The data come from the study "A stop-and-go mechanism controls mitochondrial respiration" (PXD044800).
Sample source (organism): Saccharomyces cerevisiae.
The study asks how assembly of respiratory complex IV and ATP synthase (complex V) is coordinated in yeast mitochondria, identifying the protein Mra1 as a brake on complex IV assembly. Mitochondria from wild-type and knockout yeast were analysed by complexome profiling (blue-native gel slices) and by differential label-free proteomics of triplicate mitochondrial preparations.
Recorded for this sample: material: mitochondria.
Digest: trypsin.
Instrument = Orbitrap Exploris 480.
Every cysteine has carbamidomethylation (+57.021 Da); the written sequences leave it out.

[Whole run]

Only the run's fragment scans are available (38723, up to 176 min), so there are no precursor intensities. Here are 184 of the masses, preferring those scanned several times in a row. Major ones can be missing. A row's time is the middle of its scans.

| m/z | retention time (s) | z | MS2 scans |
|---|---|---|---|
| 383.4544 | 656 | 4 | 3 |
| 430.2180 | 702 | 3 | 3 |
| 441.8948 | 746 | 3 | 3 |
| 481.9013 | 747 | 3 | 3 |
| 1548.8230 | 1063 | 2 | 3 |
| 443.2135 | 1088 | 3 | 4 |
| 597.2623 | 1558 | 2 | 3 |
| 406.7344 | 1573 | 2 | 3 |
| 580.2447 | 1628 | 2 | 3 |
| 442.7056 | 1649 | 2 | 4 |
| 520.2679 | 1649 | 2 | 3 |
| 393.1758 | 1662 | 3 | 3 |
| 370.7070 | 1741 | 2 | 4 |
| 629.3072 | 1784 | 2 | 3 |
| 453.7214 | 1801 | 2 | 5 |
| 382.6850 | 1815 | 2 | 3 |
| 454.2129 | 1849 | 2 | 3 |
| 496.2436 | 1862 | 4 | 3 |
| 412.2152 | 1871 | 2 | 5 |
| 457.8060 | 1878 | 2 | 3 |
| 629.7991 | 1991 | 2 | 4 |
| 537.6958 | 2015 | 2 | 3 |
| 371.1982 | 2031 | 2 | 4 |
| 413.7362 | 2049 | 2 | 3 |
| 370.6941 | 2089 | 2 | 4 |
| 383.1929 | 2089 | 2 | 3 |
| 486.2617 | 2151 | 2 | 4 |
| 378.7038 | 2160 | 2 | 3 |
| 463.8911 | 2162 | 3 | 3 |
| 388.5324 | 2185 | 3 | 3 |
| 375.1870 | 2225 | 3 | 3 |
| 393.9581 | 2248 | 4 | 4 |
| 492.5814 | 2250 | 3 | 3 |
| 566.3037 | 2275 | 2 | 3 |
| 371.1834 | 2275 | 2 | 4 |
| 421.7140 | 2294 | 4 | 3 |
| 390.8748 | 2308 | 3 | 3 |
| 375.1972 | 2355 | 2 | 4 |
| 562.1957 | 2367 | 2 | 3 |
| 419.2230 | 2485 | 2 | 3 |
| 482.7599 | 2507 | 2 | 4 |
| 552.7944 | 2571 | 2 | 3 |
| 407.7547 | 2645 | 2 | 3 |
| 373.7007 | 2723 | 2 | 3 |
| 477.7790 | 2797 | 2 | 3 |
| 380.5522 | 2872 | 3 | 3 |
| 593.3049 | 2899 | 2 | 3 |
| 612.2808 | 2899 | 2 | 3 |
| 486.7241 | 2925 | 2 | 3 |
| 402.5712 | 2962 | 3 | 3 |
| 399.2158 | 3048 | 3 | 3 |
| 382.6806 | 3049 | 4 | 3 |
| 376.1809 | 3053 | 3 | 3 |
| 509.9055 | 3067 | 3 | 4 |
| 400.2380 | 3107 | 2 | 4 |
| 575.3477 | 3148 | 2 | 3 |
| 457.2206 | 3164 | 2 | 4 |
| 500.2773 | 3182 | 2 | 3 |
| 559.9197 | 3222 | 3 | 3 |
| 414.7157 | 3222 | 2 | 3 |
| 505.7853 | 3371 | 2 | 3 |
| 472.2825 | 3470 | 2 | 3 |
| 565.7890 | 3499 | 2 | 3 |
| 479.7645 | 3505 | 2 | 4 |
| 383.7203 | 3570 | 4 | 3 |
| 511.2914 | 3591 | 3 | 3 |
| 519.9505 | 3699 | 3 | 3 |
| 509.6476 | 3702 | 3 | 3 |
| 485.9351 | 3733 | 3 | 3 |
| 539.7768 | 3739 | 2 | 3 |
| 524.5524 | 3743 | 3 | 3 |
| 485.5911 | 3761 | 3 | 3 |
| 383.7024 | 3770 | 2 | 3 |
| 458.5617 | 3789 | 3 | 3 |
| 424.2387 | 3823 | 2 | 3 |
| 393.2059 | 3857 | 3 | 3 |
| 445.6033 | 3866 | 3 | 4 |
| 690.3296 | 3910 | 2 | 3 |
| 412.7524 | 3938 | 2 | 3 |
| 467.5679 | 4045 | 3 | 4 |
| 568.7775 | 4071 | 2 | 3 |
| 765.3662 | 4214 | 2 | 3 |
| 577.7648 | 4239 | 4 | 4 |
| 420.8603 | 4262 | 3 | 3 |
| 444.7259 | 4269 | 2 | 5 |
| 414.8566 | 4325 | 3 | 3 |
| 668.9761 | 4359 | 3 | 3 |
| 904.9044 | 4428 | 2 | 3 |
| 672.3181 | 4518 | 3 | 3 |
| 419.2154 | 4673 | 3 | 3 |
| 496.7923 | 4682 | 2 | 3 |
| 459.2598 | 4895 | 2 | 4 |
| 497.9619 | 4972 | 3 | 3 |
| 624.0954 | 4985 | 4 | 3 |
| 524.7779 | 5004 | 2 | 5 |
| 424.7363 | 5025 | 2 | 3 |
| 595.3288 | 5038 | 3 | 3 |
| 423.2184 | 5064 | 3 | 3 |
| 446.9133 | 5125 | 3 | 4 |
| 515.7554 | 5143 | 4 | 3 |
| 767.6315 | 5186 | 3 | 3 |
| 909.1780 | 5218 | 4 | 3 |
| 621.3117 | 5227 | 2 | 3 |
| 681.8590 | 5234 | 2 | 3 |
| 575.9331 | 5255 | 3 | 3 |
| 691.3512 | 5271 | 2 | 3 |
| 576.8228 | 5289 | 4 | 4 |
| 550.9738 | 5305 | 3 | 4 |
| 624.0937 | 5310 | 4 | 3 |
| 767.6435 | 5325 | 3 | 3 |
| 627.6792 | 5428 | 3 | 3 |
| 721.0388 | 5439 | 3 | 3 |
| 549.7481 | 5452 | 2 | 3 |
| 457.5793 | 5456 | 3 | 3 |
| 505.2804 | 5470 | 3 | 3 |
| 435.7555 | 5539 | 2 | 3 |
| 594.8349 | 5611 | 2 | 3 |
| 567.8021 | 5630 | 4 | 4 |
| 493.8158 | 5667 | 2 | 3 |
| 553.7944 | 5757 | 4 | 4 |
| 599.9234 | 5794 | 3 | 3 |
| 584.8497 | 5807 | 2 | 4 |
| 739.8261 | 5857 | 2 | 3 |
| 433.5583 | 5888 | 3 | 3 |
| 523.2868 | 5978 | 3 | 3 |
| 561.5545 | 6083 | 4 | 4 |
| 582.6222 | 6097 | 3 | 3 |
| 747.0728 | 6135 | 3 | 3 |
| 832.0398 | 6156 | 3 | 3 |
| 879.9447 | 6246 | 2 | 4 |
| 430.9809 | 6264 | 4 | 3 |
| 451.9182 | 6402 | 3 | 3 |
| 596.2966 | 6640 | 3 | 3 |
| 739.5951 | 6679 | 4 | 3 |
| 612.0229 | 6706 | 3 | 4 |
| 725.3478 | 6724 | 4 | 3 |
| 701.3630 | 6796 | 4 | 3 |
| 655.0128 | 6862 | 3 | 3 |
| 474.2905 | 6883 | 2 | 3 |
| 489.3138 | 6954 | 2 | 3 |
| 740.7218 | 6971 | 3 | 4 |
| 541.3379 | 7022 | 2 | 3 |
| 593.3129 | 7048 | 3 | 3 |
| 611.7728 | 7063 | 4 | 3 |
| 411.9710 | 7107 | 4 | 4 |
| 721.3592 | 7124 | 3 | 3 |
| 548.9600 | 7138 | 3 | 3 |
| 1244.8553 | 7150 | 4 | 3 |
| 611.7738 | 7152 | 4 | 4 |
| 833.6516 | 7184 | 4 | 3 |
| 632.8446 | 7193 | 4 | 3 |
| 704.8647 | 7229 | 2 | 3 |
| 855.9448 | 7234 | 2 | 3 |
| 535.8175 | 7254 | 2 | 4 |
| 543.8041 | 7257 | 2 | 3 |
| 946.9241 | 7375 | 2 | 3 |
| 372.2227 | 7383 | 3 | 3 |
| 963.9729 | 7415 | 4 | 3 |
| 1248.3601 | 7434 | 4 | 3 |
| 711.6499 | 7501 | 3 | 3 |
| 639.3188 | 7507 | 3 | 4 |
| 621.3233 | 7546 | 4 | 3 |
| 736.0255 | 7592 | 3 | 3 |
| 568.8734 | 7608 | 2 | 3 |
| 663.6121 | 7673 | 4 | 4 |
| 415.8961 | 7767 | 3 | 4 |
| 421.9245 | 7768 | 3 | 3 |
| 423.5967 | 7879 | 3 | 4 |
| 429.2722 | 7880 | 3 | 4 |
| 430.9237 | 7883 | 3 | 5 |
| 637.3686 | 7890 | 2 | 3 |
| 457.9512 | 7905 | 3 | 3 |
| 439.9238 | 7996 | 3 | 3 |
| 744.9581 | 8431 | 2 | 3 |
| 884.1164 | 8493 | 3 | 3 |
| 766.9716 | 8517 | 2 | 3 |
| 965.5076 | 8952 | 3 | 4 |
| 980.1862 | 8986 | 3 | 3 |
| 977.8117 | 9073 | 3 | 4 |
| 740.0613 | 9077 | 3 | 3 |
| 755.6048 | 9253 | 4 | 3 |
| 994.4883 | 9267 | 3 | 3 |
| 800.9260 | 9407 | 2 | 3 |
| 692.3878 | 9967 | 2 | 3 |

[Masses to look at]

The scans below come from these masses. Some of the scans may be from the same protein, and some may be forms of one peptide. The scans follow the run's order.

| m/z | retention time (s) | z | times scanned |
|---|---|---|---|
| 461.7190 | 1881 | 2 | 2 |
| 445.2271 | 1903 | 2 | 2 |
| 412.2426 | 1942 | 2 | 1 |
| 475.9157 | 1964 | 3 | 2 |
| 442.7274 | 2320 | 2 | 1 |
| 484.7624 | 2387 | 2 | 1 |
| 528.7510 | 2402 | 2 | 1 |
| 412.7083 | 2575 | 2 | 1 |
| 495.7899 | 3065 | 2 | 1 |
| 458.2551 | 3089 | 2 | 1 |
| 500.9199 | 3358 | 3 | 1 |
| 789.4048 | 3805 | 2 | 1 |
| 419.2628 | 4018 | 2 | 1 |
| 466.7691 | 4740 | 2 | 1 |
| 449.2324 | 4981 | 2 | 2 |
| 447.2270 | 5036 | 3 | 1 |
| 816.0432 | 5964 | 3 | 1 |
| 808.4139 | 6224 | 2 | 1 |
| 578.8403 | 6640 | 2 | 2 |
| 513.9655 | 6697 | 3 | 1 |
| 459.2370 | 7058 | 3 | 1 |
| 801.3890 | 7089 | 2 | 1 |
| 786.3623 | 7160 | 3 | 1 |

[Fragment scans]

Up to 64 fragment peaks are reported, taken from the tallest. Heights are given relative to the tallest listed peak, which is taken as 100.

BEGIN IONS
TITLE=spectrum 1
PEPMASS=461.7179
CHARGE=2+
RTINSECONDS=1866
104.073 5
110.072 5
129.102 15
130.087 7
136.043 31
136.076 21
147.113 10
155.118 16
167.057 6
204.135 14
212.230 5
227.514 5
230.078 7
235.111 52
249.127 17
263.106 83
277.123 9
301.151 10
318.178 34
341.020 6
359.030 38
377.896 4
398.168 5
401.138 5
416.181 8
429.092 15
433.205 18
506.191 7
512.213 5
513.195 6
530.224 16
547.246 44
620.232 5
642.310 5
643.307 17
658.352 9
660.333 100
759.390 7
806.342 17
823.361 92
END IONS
Best match: none found

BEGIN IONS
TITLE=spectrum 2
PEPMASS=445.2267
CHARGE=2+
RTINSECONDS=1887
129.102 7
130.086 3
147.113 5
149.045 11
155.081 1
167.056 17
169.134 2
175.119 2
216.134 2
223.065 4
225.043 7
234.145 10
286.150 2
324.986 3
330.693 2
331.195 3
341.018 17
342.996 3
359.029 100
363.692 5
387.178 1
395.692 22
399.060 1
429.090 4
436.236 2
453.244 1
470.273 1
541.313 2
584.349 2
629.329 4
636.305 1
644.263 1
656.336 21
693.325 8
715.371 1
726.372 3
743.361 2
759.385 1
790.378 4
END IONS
Best match: VPGQDM[Oxidation]VK
Confidence: near certain, 99%
Competing matches: none
Source protein: Probable electron transfer flavoprotein-ubiquinone oxidoreductase, mitochondrial (CIR2, Q08822)
Matched peaks: [(129.102, "y1-H2O"), (130.086, "y1-NH3"), (147.113, "y1"), (169.134, "a2"), (363.692, "y7-CH4SO++"), (387.178, "y7-NH3++"), (395.692, "y7++"), (629.329, "y6-CH4SO"), (636.305, "y5"), (693.325, "y6"), (790.378, "y7")]

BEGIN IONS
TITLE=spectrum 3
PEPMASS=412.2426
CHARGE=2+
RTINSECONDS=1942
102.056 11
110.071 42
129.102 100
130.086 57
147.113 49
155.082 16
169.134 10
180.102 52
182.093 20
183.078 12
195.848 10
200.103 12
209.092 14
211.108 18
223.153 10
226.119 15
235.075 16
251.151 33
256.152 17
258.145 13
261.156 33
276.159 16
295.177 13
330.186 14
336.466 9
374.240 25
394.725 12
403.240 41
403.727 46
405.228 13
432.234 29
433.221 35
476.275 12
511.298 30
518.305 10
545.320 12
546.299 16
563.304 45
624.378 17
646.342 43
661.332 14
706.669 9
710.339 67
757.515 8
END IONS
Best match: QAIHLNK
Confidence: near certain, 99%
Competing matches: none
Source protein: Sideroflexin FSF1 (FSF1, Q12029)
Matched peaks: [(110.071, "imm. H"), (129.102, "y1-H2O"), (130.086, "y1-NH3"), (147.113, "y1"), (182.093, "b2-H2O"), (183.078, "b2-NH3"), (200.103, "b2"), (223.153, "IH-CO internal"), (251.151, "IH internal"), (256.152, "y4++"), (261.156, "y2"), (295.177, "b3-H2O"), (330.186, "b6-H2O++"), (374.240, "y3"), (403.240, "precursor-H2O++"), (403.727, "precursor-NH3++"), (432.234, "b4-H2O"), (433.221, "b4-NH3"), (511.298, "y4"), (545.320, "b5-H2O"), (546.299, "b5-NH3"), (624.378, "y5")]

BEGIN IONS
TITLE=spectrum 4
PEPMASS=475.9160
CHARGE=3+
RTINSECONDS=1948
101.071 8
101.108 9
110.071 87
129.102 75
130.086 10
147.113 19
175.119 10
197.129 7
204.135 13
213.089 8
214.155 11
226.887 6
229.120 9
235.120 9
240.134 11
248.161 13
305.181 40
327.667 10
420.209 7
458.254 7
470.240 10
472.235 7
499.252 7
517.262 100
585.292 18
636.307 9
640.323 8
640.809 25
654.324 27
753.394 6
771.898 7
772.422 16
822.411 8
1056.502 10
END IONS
Best match: KQLDSTVHPDTGK
Confidence: near certain, 99%
Competing matches: none
Source protein: Sideroflexin FSF1 (FSF1, Q12029)
Matched peaks: [(101.071, "imm. Q"), (101.108, "a1"), (110.071, "imm. H"), (129.102, "y1-H2O"), (130.086, "y1-NH3"), (147.113, "y1"), (204.135, "y2"), (213.089, "PD internal"), (229.120, "LD internal"), (235.120, "HP internal"), (240.134, "b2-NH3"), (305.181, "y3"), (327.667, "y6++"), (420.209, "y4"), (470.240, "precursor-NH3+++"), (499.252, "y5-H2O"), (517.262, "y5"), (585.292, "y11++"), (636.307, "y6-H2O"), (640.323, "b12++"), (640.809, "y12-NH3++"), (654.324, "y6"), (753.394, "y7"), (772.422, "b7"), (1056.502, "y10")]

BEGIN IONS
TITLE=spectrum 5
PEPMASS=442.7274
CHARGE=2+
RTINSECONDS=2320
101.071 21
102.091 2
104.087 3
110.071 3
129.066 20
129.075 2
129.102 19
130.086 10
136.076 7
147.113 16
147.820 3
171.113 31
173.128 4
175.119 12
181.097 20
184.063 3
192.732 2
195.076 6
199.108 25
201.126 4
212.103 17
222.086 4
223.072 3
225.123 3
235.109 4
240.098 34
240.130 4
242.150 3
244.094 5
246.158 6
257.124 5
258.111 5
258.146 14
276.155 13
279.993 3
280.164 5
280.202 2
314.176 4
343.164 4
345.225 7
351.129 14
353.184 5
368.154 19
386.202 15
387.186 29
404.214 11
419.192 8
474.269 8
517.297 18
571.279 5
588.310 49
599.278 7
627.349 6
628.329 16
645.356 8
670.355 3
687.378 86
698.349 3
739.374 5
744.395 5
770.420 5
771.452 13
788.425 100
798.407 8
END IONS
Best match: [Gln->pyro-Glu]-QQQLQEK
Confidence: near certain, 99%
Competing matches: none
Source protein: Protein PET54 (PET54, P10834)
Matched peaks: [(101.071, "imm. Q"), (129.102, "y1-H2O"), (130.086, "y1-NH3"), (147.113, "y1"), (212.103, "a2"), (222.086, "b2-H2O"), (223.072, "b2-NH3"), (240.098, "b2"), (258.146, "y2-H2O"), (276.155, "y2"), (314.176, "y5-H2O++"), (351.129, "b3-NH3"), (368.154, "b3"), (386.202, "y3-H2O"), (387.186, "y3-NH3"), (404.214, "y3"), (517.297, "y4"), (627.349, "y5-H2O"), (628.329, "y5-NH3"), (645.356, "y5")]

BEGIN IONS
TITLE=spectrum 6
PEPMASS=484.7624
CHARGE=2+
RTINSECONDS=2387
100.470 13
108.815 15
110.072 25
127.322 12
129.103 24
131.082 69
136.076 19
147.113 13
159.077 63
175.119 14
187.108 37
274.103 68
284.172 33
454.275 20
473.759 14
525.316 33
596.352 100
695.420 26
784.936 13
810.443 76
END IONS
Best match: SADVAAGLHK
Confidence: near certain, 99%
Competing matches: none
Source protein: Small ribosomal subunit protein uS5m (MRPS5, P33759)
Matched peaks: [(110.072, "imm. H"), (129.103, "y1-H2O"), (131.082, "a2"), (147.113, "y1"), (159.077, "b2"), (274.103, "b3"), (284.172, "y2"), (454.275, "y4"), (525.316, "y5"), (596.352, "y6"), (695.420, "y7"), (810.443, "y8")]

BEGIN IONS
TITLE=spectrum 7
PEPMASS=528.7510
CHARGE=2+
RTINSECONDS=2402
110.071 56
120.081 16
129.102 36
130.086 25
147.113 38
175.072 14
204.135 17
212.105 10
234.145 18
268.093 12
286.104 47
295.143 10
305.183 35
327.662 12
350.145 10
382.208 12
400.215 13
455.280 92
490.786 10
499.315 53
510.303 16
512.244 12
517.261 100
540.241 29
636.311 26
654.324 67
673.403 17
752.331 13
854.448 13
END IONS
Relative to scan 4, the neutral mass is about 369.24 Da lighter. Shared peaks include scan 4's y1, y2, y3, y5, y6 and y6++.
Best match: DSTVHPDTGK
Confidence: near certain, 99%
Competing matches: none
Source protein: Sideroflexin FSF1 (FSF1, Q12029)
Matched peaks: [(110.071, "imm. H"), (129.102, "y1-H2O"), (130.086, "y1-NH3"), (147.113, "y1"), (175.072, "a2"), (204.135, "y2"), (286.104, "b3-H2O"), (305.183, "y3"), (327.662, "y6++"), (350.145, "HPD internal"), (512.244, "a5"), (517.261, "y5"), (540.241, "b5"), (636.311, "y6-H2O"), (654.324, "y6"), (752.331, "b7"), (854.448, "y8")]

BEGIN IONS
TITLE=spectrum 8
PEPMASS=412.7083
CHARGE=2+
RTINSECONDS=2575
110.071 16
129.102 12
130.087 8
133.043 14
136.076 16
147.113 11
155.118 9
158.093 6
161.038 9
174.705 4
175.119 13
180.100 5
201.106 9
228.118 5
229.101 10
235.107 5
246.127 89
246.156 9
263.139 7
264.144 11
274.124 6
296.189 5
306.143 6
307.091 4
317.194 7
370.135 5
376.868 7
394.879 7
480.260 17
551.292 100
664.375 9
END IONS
Best match: CIAYAAR
Confidence: near certain, 99%
Competing matches: none
Source protein: Probable electron transfer flavoprotein-ubiquinone oxidoreductase, mitochondrial (CIR2, Q08822)
Matched peaks: [(133.043, "a1"), (136.076, "imm. Y"), (158.093, "y1-NH3"), (175.119, "y1"), (235.107, "AY internal"), (246.127, "a2"), (246.156, "y2"), (274.124, "b2"), (306.143, "AYA internal"), (317.194, "y3"), (480.260, "y4"), (551.292, "y5"), (664.375, "y6")]

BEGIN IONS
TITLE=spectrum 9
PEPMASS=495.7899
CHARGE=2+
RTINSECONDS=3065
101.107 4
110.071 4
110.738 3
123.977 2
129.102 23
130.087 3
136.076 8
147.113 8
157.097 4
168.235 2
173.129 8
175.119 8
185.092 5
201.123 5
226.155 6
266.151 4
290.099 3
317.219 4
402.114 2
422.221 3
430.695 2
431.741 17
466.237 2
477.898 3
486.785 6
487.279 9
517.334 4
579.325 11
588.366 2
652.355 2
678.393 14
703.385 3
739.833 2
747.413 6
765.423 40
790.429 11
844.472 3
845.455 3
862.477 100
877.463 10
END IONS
Best match: KPSVLQYR
Confidence: near certain, 99%
Competing matches: none
Source protein: Protein PET54 (PET54, P10834)
Matched peaks: [(101.107, "a1"), (136.076, "imm. Y"), (157.097, "PS-CO internal"), (175.119, "y1"), (185.092, "PS internal"), (226.155, "b2"), (431.741, "y7++"), (466.237, "y3"), (486.785, "precursor-H2O++"), (487.279, "precursor-NH3++"), (579.325, "y4"), (678.393, "y5"), (747.413, "y6-H2O"), (765.423, "y6"), (844.472, "y7-H2O"), (845.455, "y7-NH3"), (862.477, "y7")]

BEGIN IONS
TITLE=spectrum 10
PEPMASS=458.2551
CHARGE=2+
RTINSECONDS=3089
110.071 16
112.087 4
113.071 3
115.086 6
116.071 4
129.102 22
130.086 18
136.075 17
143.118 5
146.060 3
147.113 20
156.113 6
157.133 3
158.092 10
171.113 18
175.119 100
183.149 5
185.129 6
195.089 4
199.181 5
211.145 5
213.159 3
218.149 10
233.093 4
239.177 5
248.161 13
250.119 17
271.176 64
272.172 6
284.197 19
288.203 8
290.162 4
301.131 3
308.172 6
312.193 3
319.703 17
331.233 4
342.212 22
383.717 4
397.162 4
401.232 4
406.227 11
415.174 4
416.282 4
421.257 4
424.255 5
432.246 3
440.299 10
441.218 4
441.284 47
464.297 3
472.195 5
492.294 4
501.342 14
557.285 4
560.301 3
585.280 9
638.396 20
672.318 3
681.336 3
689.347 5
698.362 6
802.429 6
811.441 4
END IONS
Best match: NYHGLLAK
Confidence: near certain, 99%
Competing matches: none
Source protein: Protein PET54 (PET54, P10834)
Matched peaks: [(110.071, "imm. H"), (129.102, "y1-H2O"), (130.086, "y1-NH3"), (136.075, "imm. Y"), (147.113, "y1"), (218.149, "y2"), (250.119, "a2"), (284.197, "GLL internal"), (308.172, "HGL internal"), (319.703, "y6++"), (331.233, "y3"), (397.162, "b3-H2O"), (401.232, "y7++"), (415.174, "b3"), (421.257, "HGLL internal"), (472.195, "b4"), (501.342, "y5"), (557.285, "a5"), (585.280, "b5"), (638.396, "y6"), (681.336, "b6-NH3"), (698.362, "b6")]

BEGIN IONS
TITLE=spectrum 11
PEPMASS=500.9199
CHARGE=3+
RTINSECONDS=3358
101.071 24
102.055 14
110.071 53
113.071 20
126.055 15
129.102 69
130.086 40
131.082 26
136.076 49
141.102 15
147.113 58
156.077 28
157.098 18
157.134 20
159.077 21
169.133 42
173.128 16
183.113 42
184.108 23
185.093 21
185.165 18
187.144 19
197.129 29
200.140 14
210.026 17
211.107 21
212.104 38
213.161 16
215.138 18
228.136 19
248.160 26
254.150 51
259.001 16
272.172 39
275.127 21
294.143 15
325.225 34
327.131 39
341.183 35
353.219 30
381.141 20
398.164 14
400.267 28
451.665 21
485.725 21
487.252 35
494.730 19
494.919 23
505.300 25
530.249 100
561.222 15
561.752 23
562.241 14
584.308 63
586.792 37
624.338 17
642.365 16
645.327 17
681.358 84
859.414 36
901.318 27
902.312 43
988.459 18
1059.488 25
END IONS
Best match: QTVLAEGCHGSLTK
Confidence: near certain, 99%
Competing matches: none
Source protein: Probable electron transfer flavoprotein-ubiquinone oxidoreductase, mitochondrial (CIR2, Q08822)
Matched peaks: [(101.071, "a1"), (102.055, "imm. E"), (110.071, "imm. H"), (129.102, "y1-H2O"), (130.086, "y1-NH3"), (147.113, "y1"), (212.104, "b2-H2O"), (248.160, "y2"), (485.725, "y9-H2O++"), (494.730, "y9++"), (494.919, "precursor-H2O+++"), (505.300, "y5"), (530.249, "y10++"), (561.752, "b11-H2O++"), (562.241, "b11-NH3++"), (586.792, "y11++"), (624.338, "b6-H2O"), (642.365, "y6"), (681.358, "b7-H2O"), (859.414, "b8"), (988.459, "y9"), (1059.488, "y10")]

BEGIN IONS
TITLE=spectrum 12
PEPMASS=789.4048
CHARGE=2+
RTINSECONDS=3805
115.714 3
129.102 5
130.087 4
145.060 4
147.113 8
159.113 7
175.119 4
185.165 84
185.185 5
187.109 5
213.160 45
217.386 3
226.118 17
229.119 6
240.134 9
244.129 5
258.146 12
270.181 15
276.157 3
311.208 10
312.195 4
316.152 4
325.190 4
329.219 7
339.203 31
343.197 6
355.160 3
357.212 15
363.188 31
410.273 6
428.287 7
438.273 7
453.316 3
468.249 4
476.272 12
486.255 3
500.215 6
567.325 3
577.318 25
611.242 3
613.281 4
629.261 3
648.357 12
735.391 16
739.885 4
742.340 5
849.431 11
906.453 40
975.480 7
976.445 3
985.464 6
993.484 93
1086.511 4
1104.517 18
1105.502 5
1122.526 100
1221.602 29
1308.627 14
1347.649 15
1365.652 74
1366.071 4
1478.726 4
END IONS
Best match: VLGSVESGNSATISEK
Confidence: near certain, 99%
Competing matches: none
Source protein: Protein PET54 (PET54, P10834)
Matched peaks: [(129.102, "y1-H2O"), (130.087, "y1-NH3"), (145.060, "GS internal"), (147.113, "y1"), (159.113, "SV-CO internal"), (185.165, "a2"), (187.109, "SV internal"), (213.160, "b2"), (226.118, "GSV-H2O internal"), (229.119, "VE internal"), (244.129, "GSV internal"), (258.146, "y2-H2O"), (270.181, "b3"), (276.157, "y2"), (316.152, "SVE internal"), (329.219, "a4"), (339.203, "b4-H2O"), (357.212, "b4"), (363.188, "y3"), (438.273, "b5-H2O"), (476.272, "y4"), (577.318, "y5"), (648.357, "y6"), (735.391, "y7"), (849.431, "y8"), (906.453, "y9"), (975.480, "y10-H2O"), (993.484, "y10"), (1104.517, "y11-H2O"), (1105.502, "y11-NH3"), (1122.526, "y11"), (1221.602, "y12"), (1308.627, "y13"), (1347.649, "y14-H2O"), (1365.652, "y14"), (1478.726, "y15")]

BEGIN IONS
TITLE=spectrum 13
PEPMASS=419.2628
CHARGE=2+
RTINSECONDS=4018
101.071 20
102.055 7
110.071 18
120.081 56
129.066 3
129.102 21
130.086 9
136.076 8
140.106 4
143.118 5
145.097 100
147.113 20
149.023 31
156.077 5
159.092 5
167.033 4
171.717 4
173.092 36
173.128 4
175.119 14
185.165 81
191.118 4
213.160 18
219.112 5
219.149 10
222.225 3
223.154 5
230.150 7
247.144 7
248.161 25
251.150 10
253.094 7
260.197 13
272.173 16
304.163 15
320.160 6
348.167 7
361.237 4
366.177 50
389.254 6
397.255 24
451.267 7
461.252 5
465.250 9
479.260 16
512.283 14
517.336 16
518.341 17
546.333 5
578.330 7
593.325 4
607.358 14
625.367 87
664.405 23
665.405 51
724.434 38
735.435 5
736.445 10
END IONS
Best match: LVLDHLK
Confidence: very likely, 95%
Competing matches: none
Source protein: Protein PET54 (PET54, P10834)
Matched peaks: [(110.071, "imm. H"), (129.102, "y1-H2O"), (130.086, "y1-NH3"), (147.113, "y1"), (185.165, "a2"), (213.160, "b2"), (260.197, "y2"), (366.177, "LDH internal"), (397.255, "y3"), (479.260, "LDHL internal"), (512.283, "y4"), (578.330, "b5"), (607.358, "y5-H2O"), (625.367, "y5"), (724.434, "y6")]

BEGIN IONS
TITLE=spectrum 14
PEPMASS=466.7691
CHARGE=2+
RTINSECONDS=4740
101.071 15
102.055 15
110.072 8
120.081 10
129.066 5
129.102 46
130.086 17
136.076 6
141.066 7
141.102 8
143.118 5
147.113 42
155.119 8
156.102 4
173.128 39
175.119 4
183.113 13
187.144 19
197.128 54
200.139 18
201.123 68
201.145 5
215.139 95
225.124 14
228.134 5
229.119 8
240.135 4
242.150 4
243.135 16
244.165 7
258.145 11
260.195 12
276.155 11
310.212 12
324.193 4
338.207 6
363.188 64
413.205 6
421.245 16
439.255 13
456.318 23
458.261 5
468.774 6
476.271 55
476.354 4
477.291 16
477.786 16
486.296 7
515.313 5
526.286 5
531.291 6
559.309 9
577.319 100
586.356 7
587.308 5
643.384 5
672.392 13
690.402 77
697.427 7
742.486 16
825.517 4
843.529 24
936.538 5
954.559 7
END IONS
Best match: ELLTLSEK
Confidence: very likely, 90%
Competing matches: ELITSLEK (long shot, 10%)
Different peptides fit this precursor.
Source protein: Protein PET54 (PET54, P10834)
Matched peaks (first sequence): [(102.055, "a1"), (129.102, "y1-H2O"), (130.086, "y1-NH3"), (147.113, "y1"), (173.128, "LS-CO internal"), (183.113, "LS-H2O internal"), (201.123, "LS internal"), (215.139, "a2"), (225.124, "b2-H2O"), (243.135, "b2"), (258.145, "y2-H2O"), (276.155, "y2"), (338.207, "b3-H2O"), (363.188, "y3"), (439.255, "b4-H2O"), (458.261, "y4-H2O"), (476.271, "y4"), (559.309, "y5-H2O"), (577.319, "y5"), (672.392, "y6-H2O"), (690.402, "y6")]

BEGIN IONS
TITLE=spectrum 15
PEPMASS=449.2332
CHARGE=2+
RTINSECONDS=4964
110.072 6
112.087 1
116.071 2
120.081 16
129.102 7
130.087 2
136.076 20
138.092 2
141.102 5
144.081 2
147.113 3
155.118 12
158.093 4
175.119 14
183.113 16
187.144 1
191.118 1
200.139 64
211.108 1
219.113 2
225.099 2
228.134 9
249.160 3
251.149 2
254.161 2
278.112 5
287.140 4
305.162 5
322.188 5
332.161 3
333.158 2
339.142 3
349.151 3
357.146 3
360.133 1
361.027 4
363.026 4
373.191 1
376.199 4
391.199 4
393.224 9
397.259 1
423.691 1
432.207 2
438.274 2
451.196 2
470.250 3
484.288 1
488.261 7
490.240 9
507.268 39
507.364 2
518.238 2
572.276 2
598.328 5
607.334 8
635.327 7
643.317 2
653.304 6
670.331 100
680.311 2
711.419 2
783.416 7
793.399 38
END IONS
Best match: NLYNAFR
Confidence: near certain, 99%
Competing matches: none
Source protein: Protein PET54 (PET54, P10834)
Matched peaks: [(112.087, "imm. R-NH3"), (120.081, "imm. F"), (136.076, "imm. Y"), (158.093, "y1-NH3"), (175.119, "y1"), (191.118, "AF-CO internal"), (200.139, "a2"), (211.108, "b2-NH3"), (219.113, "AF internal"), (228.134, "b2"), (278.112, "YN internal"), (305.162, "y2-NH3"), (322.188, "y2"), (333.158, "NAF internal"), (349.151, "YNA internal"), (373.191, "b3-H2O"), (376.199, "y3-NH3"), (391.199, "b3"), (393.224, "y3"), (490.240, "y4-NH3"), (507.268, "y4"), (653.304, "y5-NH3"), (670.331, "y5"), (783.416, "y6")]

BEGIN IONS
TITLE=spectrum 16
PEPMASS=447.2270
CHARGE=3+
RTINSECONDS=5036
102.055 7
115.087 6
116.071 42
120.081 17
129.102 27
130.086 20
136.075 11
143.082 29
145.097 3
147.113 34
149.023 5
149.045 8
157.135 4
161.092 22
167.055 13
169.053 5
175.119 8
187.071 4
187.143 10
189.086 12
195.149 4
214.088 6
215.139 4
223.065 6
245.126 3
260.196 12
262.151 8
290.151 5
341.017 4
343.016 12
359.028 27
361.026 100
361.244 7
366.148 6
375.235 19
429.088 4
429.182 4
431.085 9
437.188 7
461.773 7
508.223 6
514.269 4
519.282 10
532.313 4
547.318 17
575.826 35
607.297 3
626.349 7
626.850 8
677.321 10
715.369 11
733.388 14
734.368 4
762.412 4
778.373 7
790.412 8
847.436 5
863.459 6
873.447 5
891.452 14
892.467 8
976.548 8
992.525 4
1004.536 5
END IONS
Best match: AAFM[Oxidation]AVGETALSR
Confidence: near certain, 99%
Competing matches: none
Source protein: Sideroflexin FSF1 (FSF1, Q12029)
Matched peaks: [(102.055, "imm. E"), (115.087, "a2"), (120.081, "imm. F"), (143.082, "b2"), (175.119, "y1"), (245.126, "y2-NH3"), (262.151, "y2"), (290.151, "b3"), (366.148, "AFM[Oxidation] internal"), (375.235, "y3"), (437.188, "b4"), (508.223, "b5"), (547.318, "y5"), (607.297, "b6"), (715.369, "y7-H2O"), (733.388, "y7")]

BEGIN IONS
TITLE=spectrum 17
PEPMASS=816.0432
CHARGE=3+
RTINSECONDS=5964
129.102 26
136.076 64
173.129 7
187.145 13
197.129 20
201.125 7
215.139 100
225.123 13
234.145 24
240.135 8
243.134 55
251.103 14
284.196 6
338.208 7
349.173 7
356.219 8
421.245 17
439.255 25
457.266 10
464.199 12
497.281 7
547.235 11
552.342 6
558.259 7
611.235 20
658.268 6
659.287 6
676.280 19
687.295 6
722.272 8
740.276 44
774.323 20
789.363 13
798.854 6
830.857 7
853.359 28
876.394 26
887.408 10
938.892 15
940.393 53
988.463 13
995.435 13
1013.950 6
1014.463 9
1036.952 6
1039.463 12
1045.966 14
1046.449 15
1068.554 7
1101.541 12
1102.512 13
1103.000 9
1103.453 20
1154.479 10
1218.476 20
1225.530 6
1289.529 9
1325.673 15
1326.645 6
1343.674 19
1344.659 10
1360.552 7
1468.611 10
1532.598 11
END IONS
Best match: ELLTLSEKGDAADYSLEM[Oxidation]DDSK
Confidence: near certain, 99%
Competing matches: none
Source protein: Protein PET54 (PET54, P10834)
Matched peaks: [(129.102, "y1-H2O"), (136.076, "imm. Y"), (173.129, "LS-CO internal"), (201.125, "LS internal"), (215.139, "a2"), (225.123, "b2-H2O"), (234.145, "y2"), (243.134, "b2"), (251.103, "YS internal"), (338.208, "b3-H2O"), (349.173, "y3"), (356.219, "b3"), (439.255, "b4-H2O"), (457.266, "b4"), (464.199, "y4"), (547.235, "y5-CH4SO"), (552.342, "b5-H2O"), (611.235, "y5"), (676.280, "y6-CH4SO"), (722.272, "y6-H2O"), (740.276, "y6"), (789.363, "y7-CH4SO"), (798.854, "y15-CH4SO++"), (830.857, "y15++"), (853.359, "y7"), (876.394, "y8-CH4SO"), (938.892, "y17++"), (940.393, "y8"), (995.435, "y18++"), (1036.952, "y19-H2O++"), (1039.463, "y9-CH4SO"), (1045.966, "y19++"), (1068.554, "b10-H2O"), (1102.512, "y20++"), (1103.453, "y9"), (1154.479, "y10-CH4SO"), (1218.476, "y10"), (1225.530, "y11-CH4SO"), (1289.529, "y11"), (1325.673, "b13-H2O"), (1326.645, "b13-NH3"), (1343.674, "b13"), (1360.552, "y12"), (1468.611, "y14-CH4SO"), (1532.598, "y14")]

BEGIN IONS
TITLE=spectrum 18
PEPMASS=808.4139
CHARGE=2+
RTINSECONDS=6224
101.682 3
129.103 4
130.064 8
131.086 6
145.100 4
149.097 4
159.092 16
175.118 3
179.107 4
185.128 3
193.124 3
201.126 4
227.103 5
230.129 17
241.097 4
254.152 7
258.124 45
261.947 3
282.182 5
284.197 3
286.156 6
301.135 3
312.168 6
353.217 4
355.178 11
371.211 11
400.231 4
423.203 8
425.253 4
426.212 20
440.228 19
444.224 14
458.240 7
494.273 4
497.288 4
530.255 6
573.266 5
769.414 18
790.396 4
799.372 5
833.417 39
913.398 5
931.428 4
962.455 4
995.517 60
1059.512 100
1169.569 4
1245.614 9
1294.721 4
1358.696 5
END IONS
Best match: WAISVPEPSQM[Oxidation]INK
Confidence: very likely, 90%
Competing matches: none
Source protein: Probable electron transfer flavoprotein-ubiquinone oxidoreductase, mitochondrial (CIR2, Q08822)
Matched peaks: [(129.103, "y1-H2O"), (159.092, "imm. W"), (185.128, "AI internal"), (227.103, "PE internal"), (230.129, "a2"), (258.124, "b2"), (371.211, "b3"), (440.228, "b4-H2O"), (458.240, "b4"), (530.255, "y9++"), (573.266, "PSQM[Oxidation]I internal"), (769.414, "y7-CH4SO"), (833.417, "y7"), (962.455, "y8"), (995.517, "y9-CH4SO"), (1059.512, "y9"), (1245.614, "y11"), (1358.696, "y12")]

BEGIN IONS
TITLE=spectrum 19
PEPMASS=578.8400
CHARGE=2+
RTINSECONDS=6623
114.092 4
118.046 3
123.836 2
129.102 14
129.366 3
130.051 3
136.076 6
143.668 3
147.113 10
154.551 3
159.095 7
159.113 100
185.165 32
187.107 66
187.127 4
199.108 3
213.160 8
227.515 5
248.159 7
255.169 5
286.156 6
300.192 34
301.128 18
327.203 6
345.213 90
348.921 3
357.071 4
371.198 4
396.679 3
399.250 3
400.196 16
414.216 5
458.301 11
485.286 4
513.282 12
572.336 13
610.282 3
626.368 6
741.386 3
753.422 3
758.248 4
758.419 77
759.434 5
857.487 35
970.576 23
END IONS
Best match: SVLVWNIPTK
Confidence: near certain, 99%
Competing matches: none
Source protein: Protein PET54 (PET54, P10834)
Matched peaks: [(129.102, "y1-H2O"), (147.113, "y1"), (159.113, "a2"), (185.165, "VL-CO internal"), (187.107, "b2"), (199.108, "PT internal"), (213.160, "VL internal"), (248.159, "y2"), (286.156, "VW internal"), (300.192, "b3"), (301.128, "WN internal"), (327.203, "y3-H2O"), (345.213, "y3"), (371.198, "y6-NH3++"), (400.196, "VWN internal"), (414.216, "WNI internal"), (458.301, "y4"), (513.282, "LVWN internal"), (572.336, "y5"), (741.386, "y6-NH3"), (758.419, "y6"), (857.487, "y7"), (970.576, "y8")]

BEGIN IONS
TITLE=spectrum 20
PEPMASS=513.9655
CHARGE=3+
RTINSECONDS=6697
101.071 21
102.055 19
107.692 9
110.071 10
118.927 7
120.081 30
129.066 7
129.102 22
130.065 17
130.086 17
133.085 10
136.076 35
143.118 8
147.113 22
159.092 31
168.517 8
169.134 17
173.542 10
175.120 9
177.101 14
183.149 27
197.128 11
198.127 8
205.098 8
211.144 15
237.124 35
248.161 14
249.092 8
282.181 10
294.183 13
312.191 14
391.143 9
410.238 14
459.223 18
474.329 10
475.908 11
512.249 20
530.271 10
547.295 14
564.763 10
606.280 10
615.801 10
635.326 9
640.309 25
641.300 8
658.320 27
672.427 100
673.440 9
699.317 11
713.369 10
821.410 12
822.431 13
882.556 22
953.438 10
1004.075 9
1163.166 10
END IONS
Best match: M[Oxidation]TPLAQPLPTLLTK
Confidence: near certain, 99%
Competing matches: none
Source protein: Protein PET54 (PET54, P10834)
Matched peaks: [(101.071, "imm. Q"), (129.102, "y1-H2O"), (130.086, "y1-NH3"), (147.113, "y1"), (248.161, "y2"), (249.092, "b2"), (282.181, "PLA internal"), (294.183, "TPL-H2O internal"), (312.191, "TPL internal"), (410.238, "PLAQ internal"), (459.223, "b4"), (474.329, "y4"), (512.249, "b5-H2O"), (530.271, "b5"), (640.309, "b6-H2O"), (641.300, "b6-NH3"), (658.320, "b6"), (672.427, "y6"), (882.556, "y8")]

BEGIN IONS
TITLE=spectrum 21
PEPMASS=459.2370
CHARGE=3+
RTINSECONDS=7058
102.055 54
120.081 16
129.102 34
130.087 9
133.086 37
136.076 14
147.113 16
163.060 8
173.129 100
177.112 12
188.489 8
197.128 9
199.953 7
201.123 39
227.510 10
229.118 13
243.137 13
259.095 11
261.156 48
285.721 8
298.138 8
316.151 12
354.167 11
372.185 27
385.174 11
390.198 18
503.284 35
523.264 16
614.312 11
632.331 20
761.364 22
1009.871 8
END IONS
Best match: SILDSVEEIENK
Confidence: near certain, 99%
Competing matches: none
Source protein: Protein PET54 (PET54, P10834)
Matched peaks: [(102.055, "imm. E"), (129.102, "y1-H2O"), (130.087, "y1-NH3"), (147.113, "y1"), (173.129, "a2"), (201.123, "b2"), (229.118, "LD internal"), (243.137, "y4-H2O++"), (261.156, "y2"), (298.138, "LDS-H2O internal"), (316.151, "LDS internal"), (372.185, "y3-H2O"), (390.198, "y3"), (503.284, "y4"), (614.312, "y5-H2O"), (632.331, "y5"), (761.364, "y6")]

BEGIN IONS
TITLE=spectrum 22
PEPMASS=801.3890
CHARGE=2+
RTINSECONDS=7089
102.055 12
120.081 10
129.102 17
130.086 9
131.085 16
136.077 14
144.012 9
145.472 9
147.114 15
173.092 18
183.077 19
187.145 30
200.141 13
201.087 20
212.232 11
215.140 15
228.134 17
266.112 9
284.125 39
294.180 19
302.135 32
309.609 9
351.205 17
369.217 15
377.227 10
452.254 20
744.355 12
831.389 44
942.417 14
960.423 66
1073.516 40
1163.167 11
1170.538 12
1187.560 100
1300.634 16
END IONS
Best match: EATINLESYESAFK
Confidence: near certain, 99%
Competing matches: none
Source protein: Probable electron transfer flavoprotein-ubiquinone oxidoreductase, mitochondrial (CIR2, Q08822)
Matched peaks: [(102.055, "a1"), (120.081, "imm. F"), (129.102, "y1-H2O"), (130.086, "y1-NH3"), (136.077, "imm. Y"), (147.114, "y1"), (173.092, "a2"), (183.077, "b2-H2O"), (187.145, "TI-CO internal"), (200.141, "IN-CO internal"), (201.087, "b2"), (215.140, "TI internal"), (228.134, "IN internal"), (284.125, "b3-H2O"), (294.180, "y2"), (302.135, "b3"), (452.254, "y4"), (744.355, "y6"), (831.389, "y7"), (942.417, "y8-H2O"), (960.423, "y8"), (1073.516, "y9"), (1170.538, "y10-NH3"), (1187.560, "y10"), (1300.634, "y11")]

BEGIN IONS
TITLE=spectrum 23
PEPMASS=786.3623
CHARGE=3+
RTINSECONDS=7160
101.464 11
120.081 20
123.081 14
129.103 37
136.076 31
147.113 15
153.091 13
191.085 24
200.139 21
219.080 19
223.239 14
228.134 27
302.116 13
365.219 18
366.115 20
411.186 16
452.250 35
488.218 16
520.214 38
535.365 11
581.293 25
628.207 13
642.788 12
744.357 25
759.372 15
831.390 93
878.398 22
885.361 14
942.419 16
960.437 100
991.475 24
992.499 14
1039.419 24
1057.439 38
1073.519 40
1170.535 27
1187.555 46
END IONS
Against scan 22, the neutral mass is about 755.30 Da heavier. Shared peaks include that scan's y1, y4, y6, y7, y8, y9 and y10. Moved by the same mass: scan 22's b3 to 1057.439 (b9 here).
Best match: M[Oxidation]AM[Oxidation]FDKEATINLESYESAFK
Confidence: near certain, 99%
Competing matches: none
Source protein: Probable electron transfer flavoprotein-ubiquinone oxidoreductase, mitochondrial (CIR2, Q08822)
Matched peaks: [(120.081, "imm. F"), (129.103, "y1-H2O"), (136.076, "imm. Y"), (147.113, "y1"), (191.085, "a2"), (200.139, "IN-CO internal"), (219.080, "b2"), (228.134, "IN internal"), (302.116, "b3-CH4SO"), (365.219, "y3"), (366.115, "b3"), (452.250, "y4"), (520.214, "b9-H2O++"), (581.293, "y5"), (628.207, "b5"), (642.788, "b11++"), (744.357, "y6"), (831.390, "y7"), (885.361, "b7"), (942.419, "y8-H2O"), (960.437, "y8"), (1039.419, "b9-H2O"), (1057.439, "b9"), (1073.519, "y9"), (1170.535, "b10"), (1187.555, "y10")]

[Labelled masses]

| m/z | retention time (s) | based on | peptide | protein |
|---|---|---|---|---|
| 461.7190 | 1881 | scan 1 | unlabelled | - |
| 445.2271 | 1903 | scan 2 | VPGQDM[Oxidation]VK | CIR2 |
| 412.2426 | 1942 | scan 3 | QAIHLNK | FSF1 |
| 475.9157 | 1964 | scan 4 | KQLDSTVHPDTGK | FSF1 |
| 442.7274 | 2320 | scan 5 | [Gln->pyro-Glu]-QQQLQEK | PET54 |
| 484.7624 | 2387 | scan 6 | SADVAAGLHK | MRPS5 |
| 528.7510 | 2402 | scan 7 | DSTVHPDTGK | FSF1 |
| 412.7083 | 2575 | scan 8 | CIAYAAR | CIR2 |
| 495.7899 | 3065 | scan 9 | KPSVLQYR | PET54 |
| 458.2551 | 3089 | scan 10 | NYHGLLAK | PET54 |
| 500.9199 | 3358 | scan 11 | QTVLAEGCHGSLTK | CIR2 |
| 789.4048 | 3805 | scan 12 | VLGSVESGNSATISEK | PET54 |
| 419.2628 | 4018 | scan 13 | LVLDHLK | PET54 |
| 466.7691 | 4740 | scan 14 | ELLTLSEK | PET54 |
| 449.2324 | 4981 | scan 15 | NLYNAFR | PET54 |
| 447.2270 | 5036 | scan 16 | AAFM[Oxidation]AVGETALSR | FSF1 |
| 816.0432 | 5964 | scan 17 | ELLTLSEKGDAADYSLEM[Oxidation]DDSK | PET54 |
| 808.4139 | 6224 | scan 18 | WAISVPEPSQM[Oxidation]INK | CIR2 |
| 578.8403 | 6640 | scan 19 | SVLVWNIPTK | PET54 |
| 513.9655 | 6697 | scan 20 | M[Oxidation]TPLAQPLPTLLTK | PET54 |
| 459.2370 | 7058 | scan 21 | SILDSVEEIENK | PET54 |
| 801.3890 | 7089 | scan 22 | EATINLESYESAFK | CIR2 |
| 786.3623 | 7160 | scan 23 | M[Oxidation]AM[Oxidation]FDKEATINLESYESAFK | CIR2 |

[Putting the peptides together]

- Scans 2, 8, 11, 18, 22 and 23: 6 peptides of Probable electron transfer flavoprotein-ubiquinone oxidoreductase, mitochondrial (CIR2, Q08822). These scans cover residues 154-167, 240-253, 355-361, 431-450 and 550-557 of its 631 residues.
- Scans 3, 4, 7 and 16: 4 peptides of Sideroflexin FSF1 (FSF1, Q12029). These scans cover residues 71-83, 226-238 and 296-302 of its 327 residues.
- Scans 5, 9, 10, 12, 13, 14, 15, 17, 19, 20 and 21: 11 peptides of Protein PET54 (PET54, P10834). These scans cover residues 10-16, 21-36, 43-57, 135-148, 155-161, 187-208 and 256-285 of its 293 residues.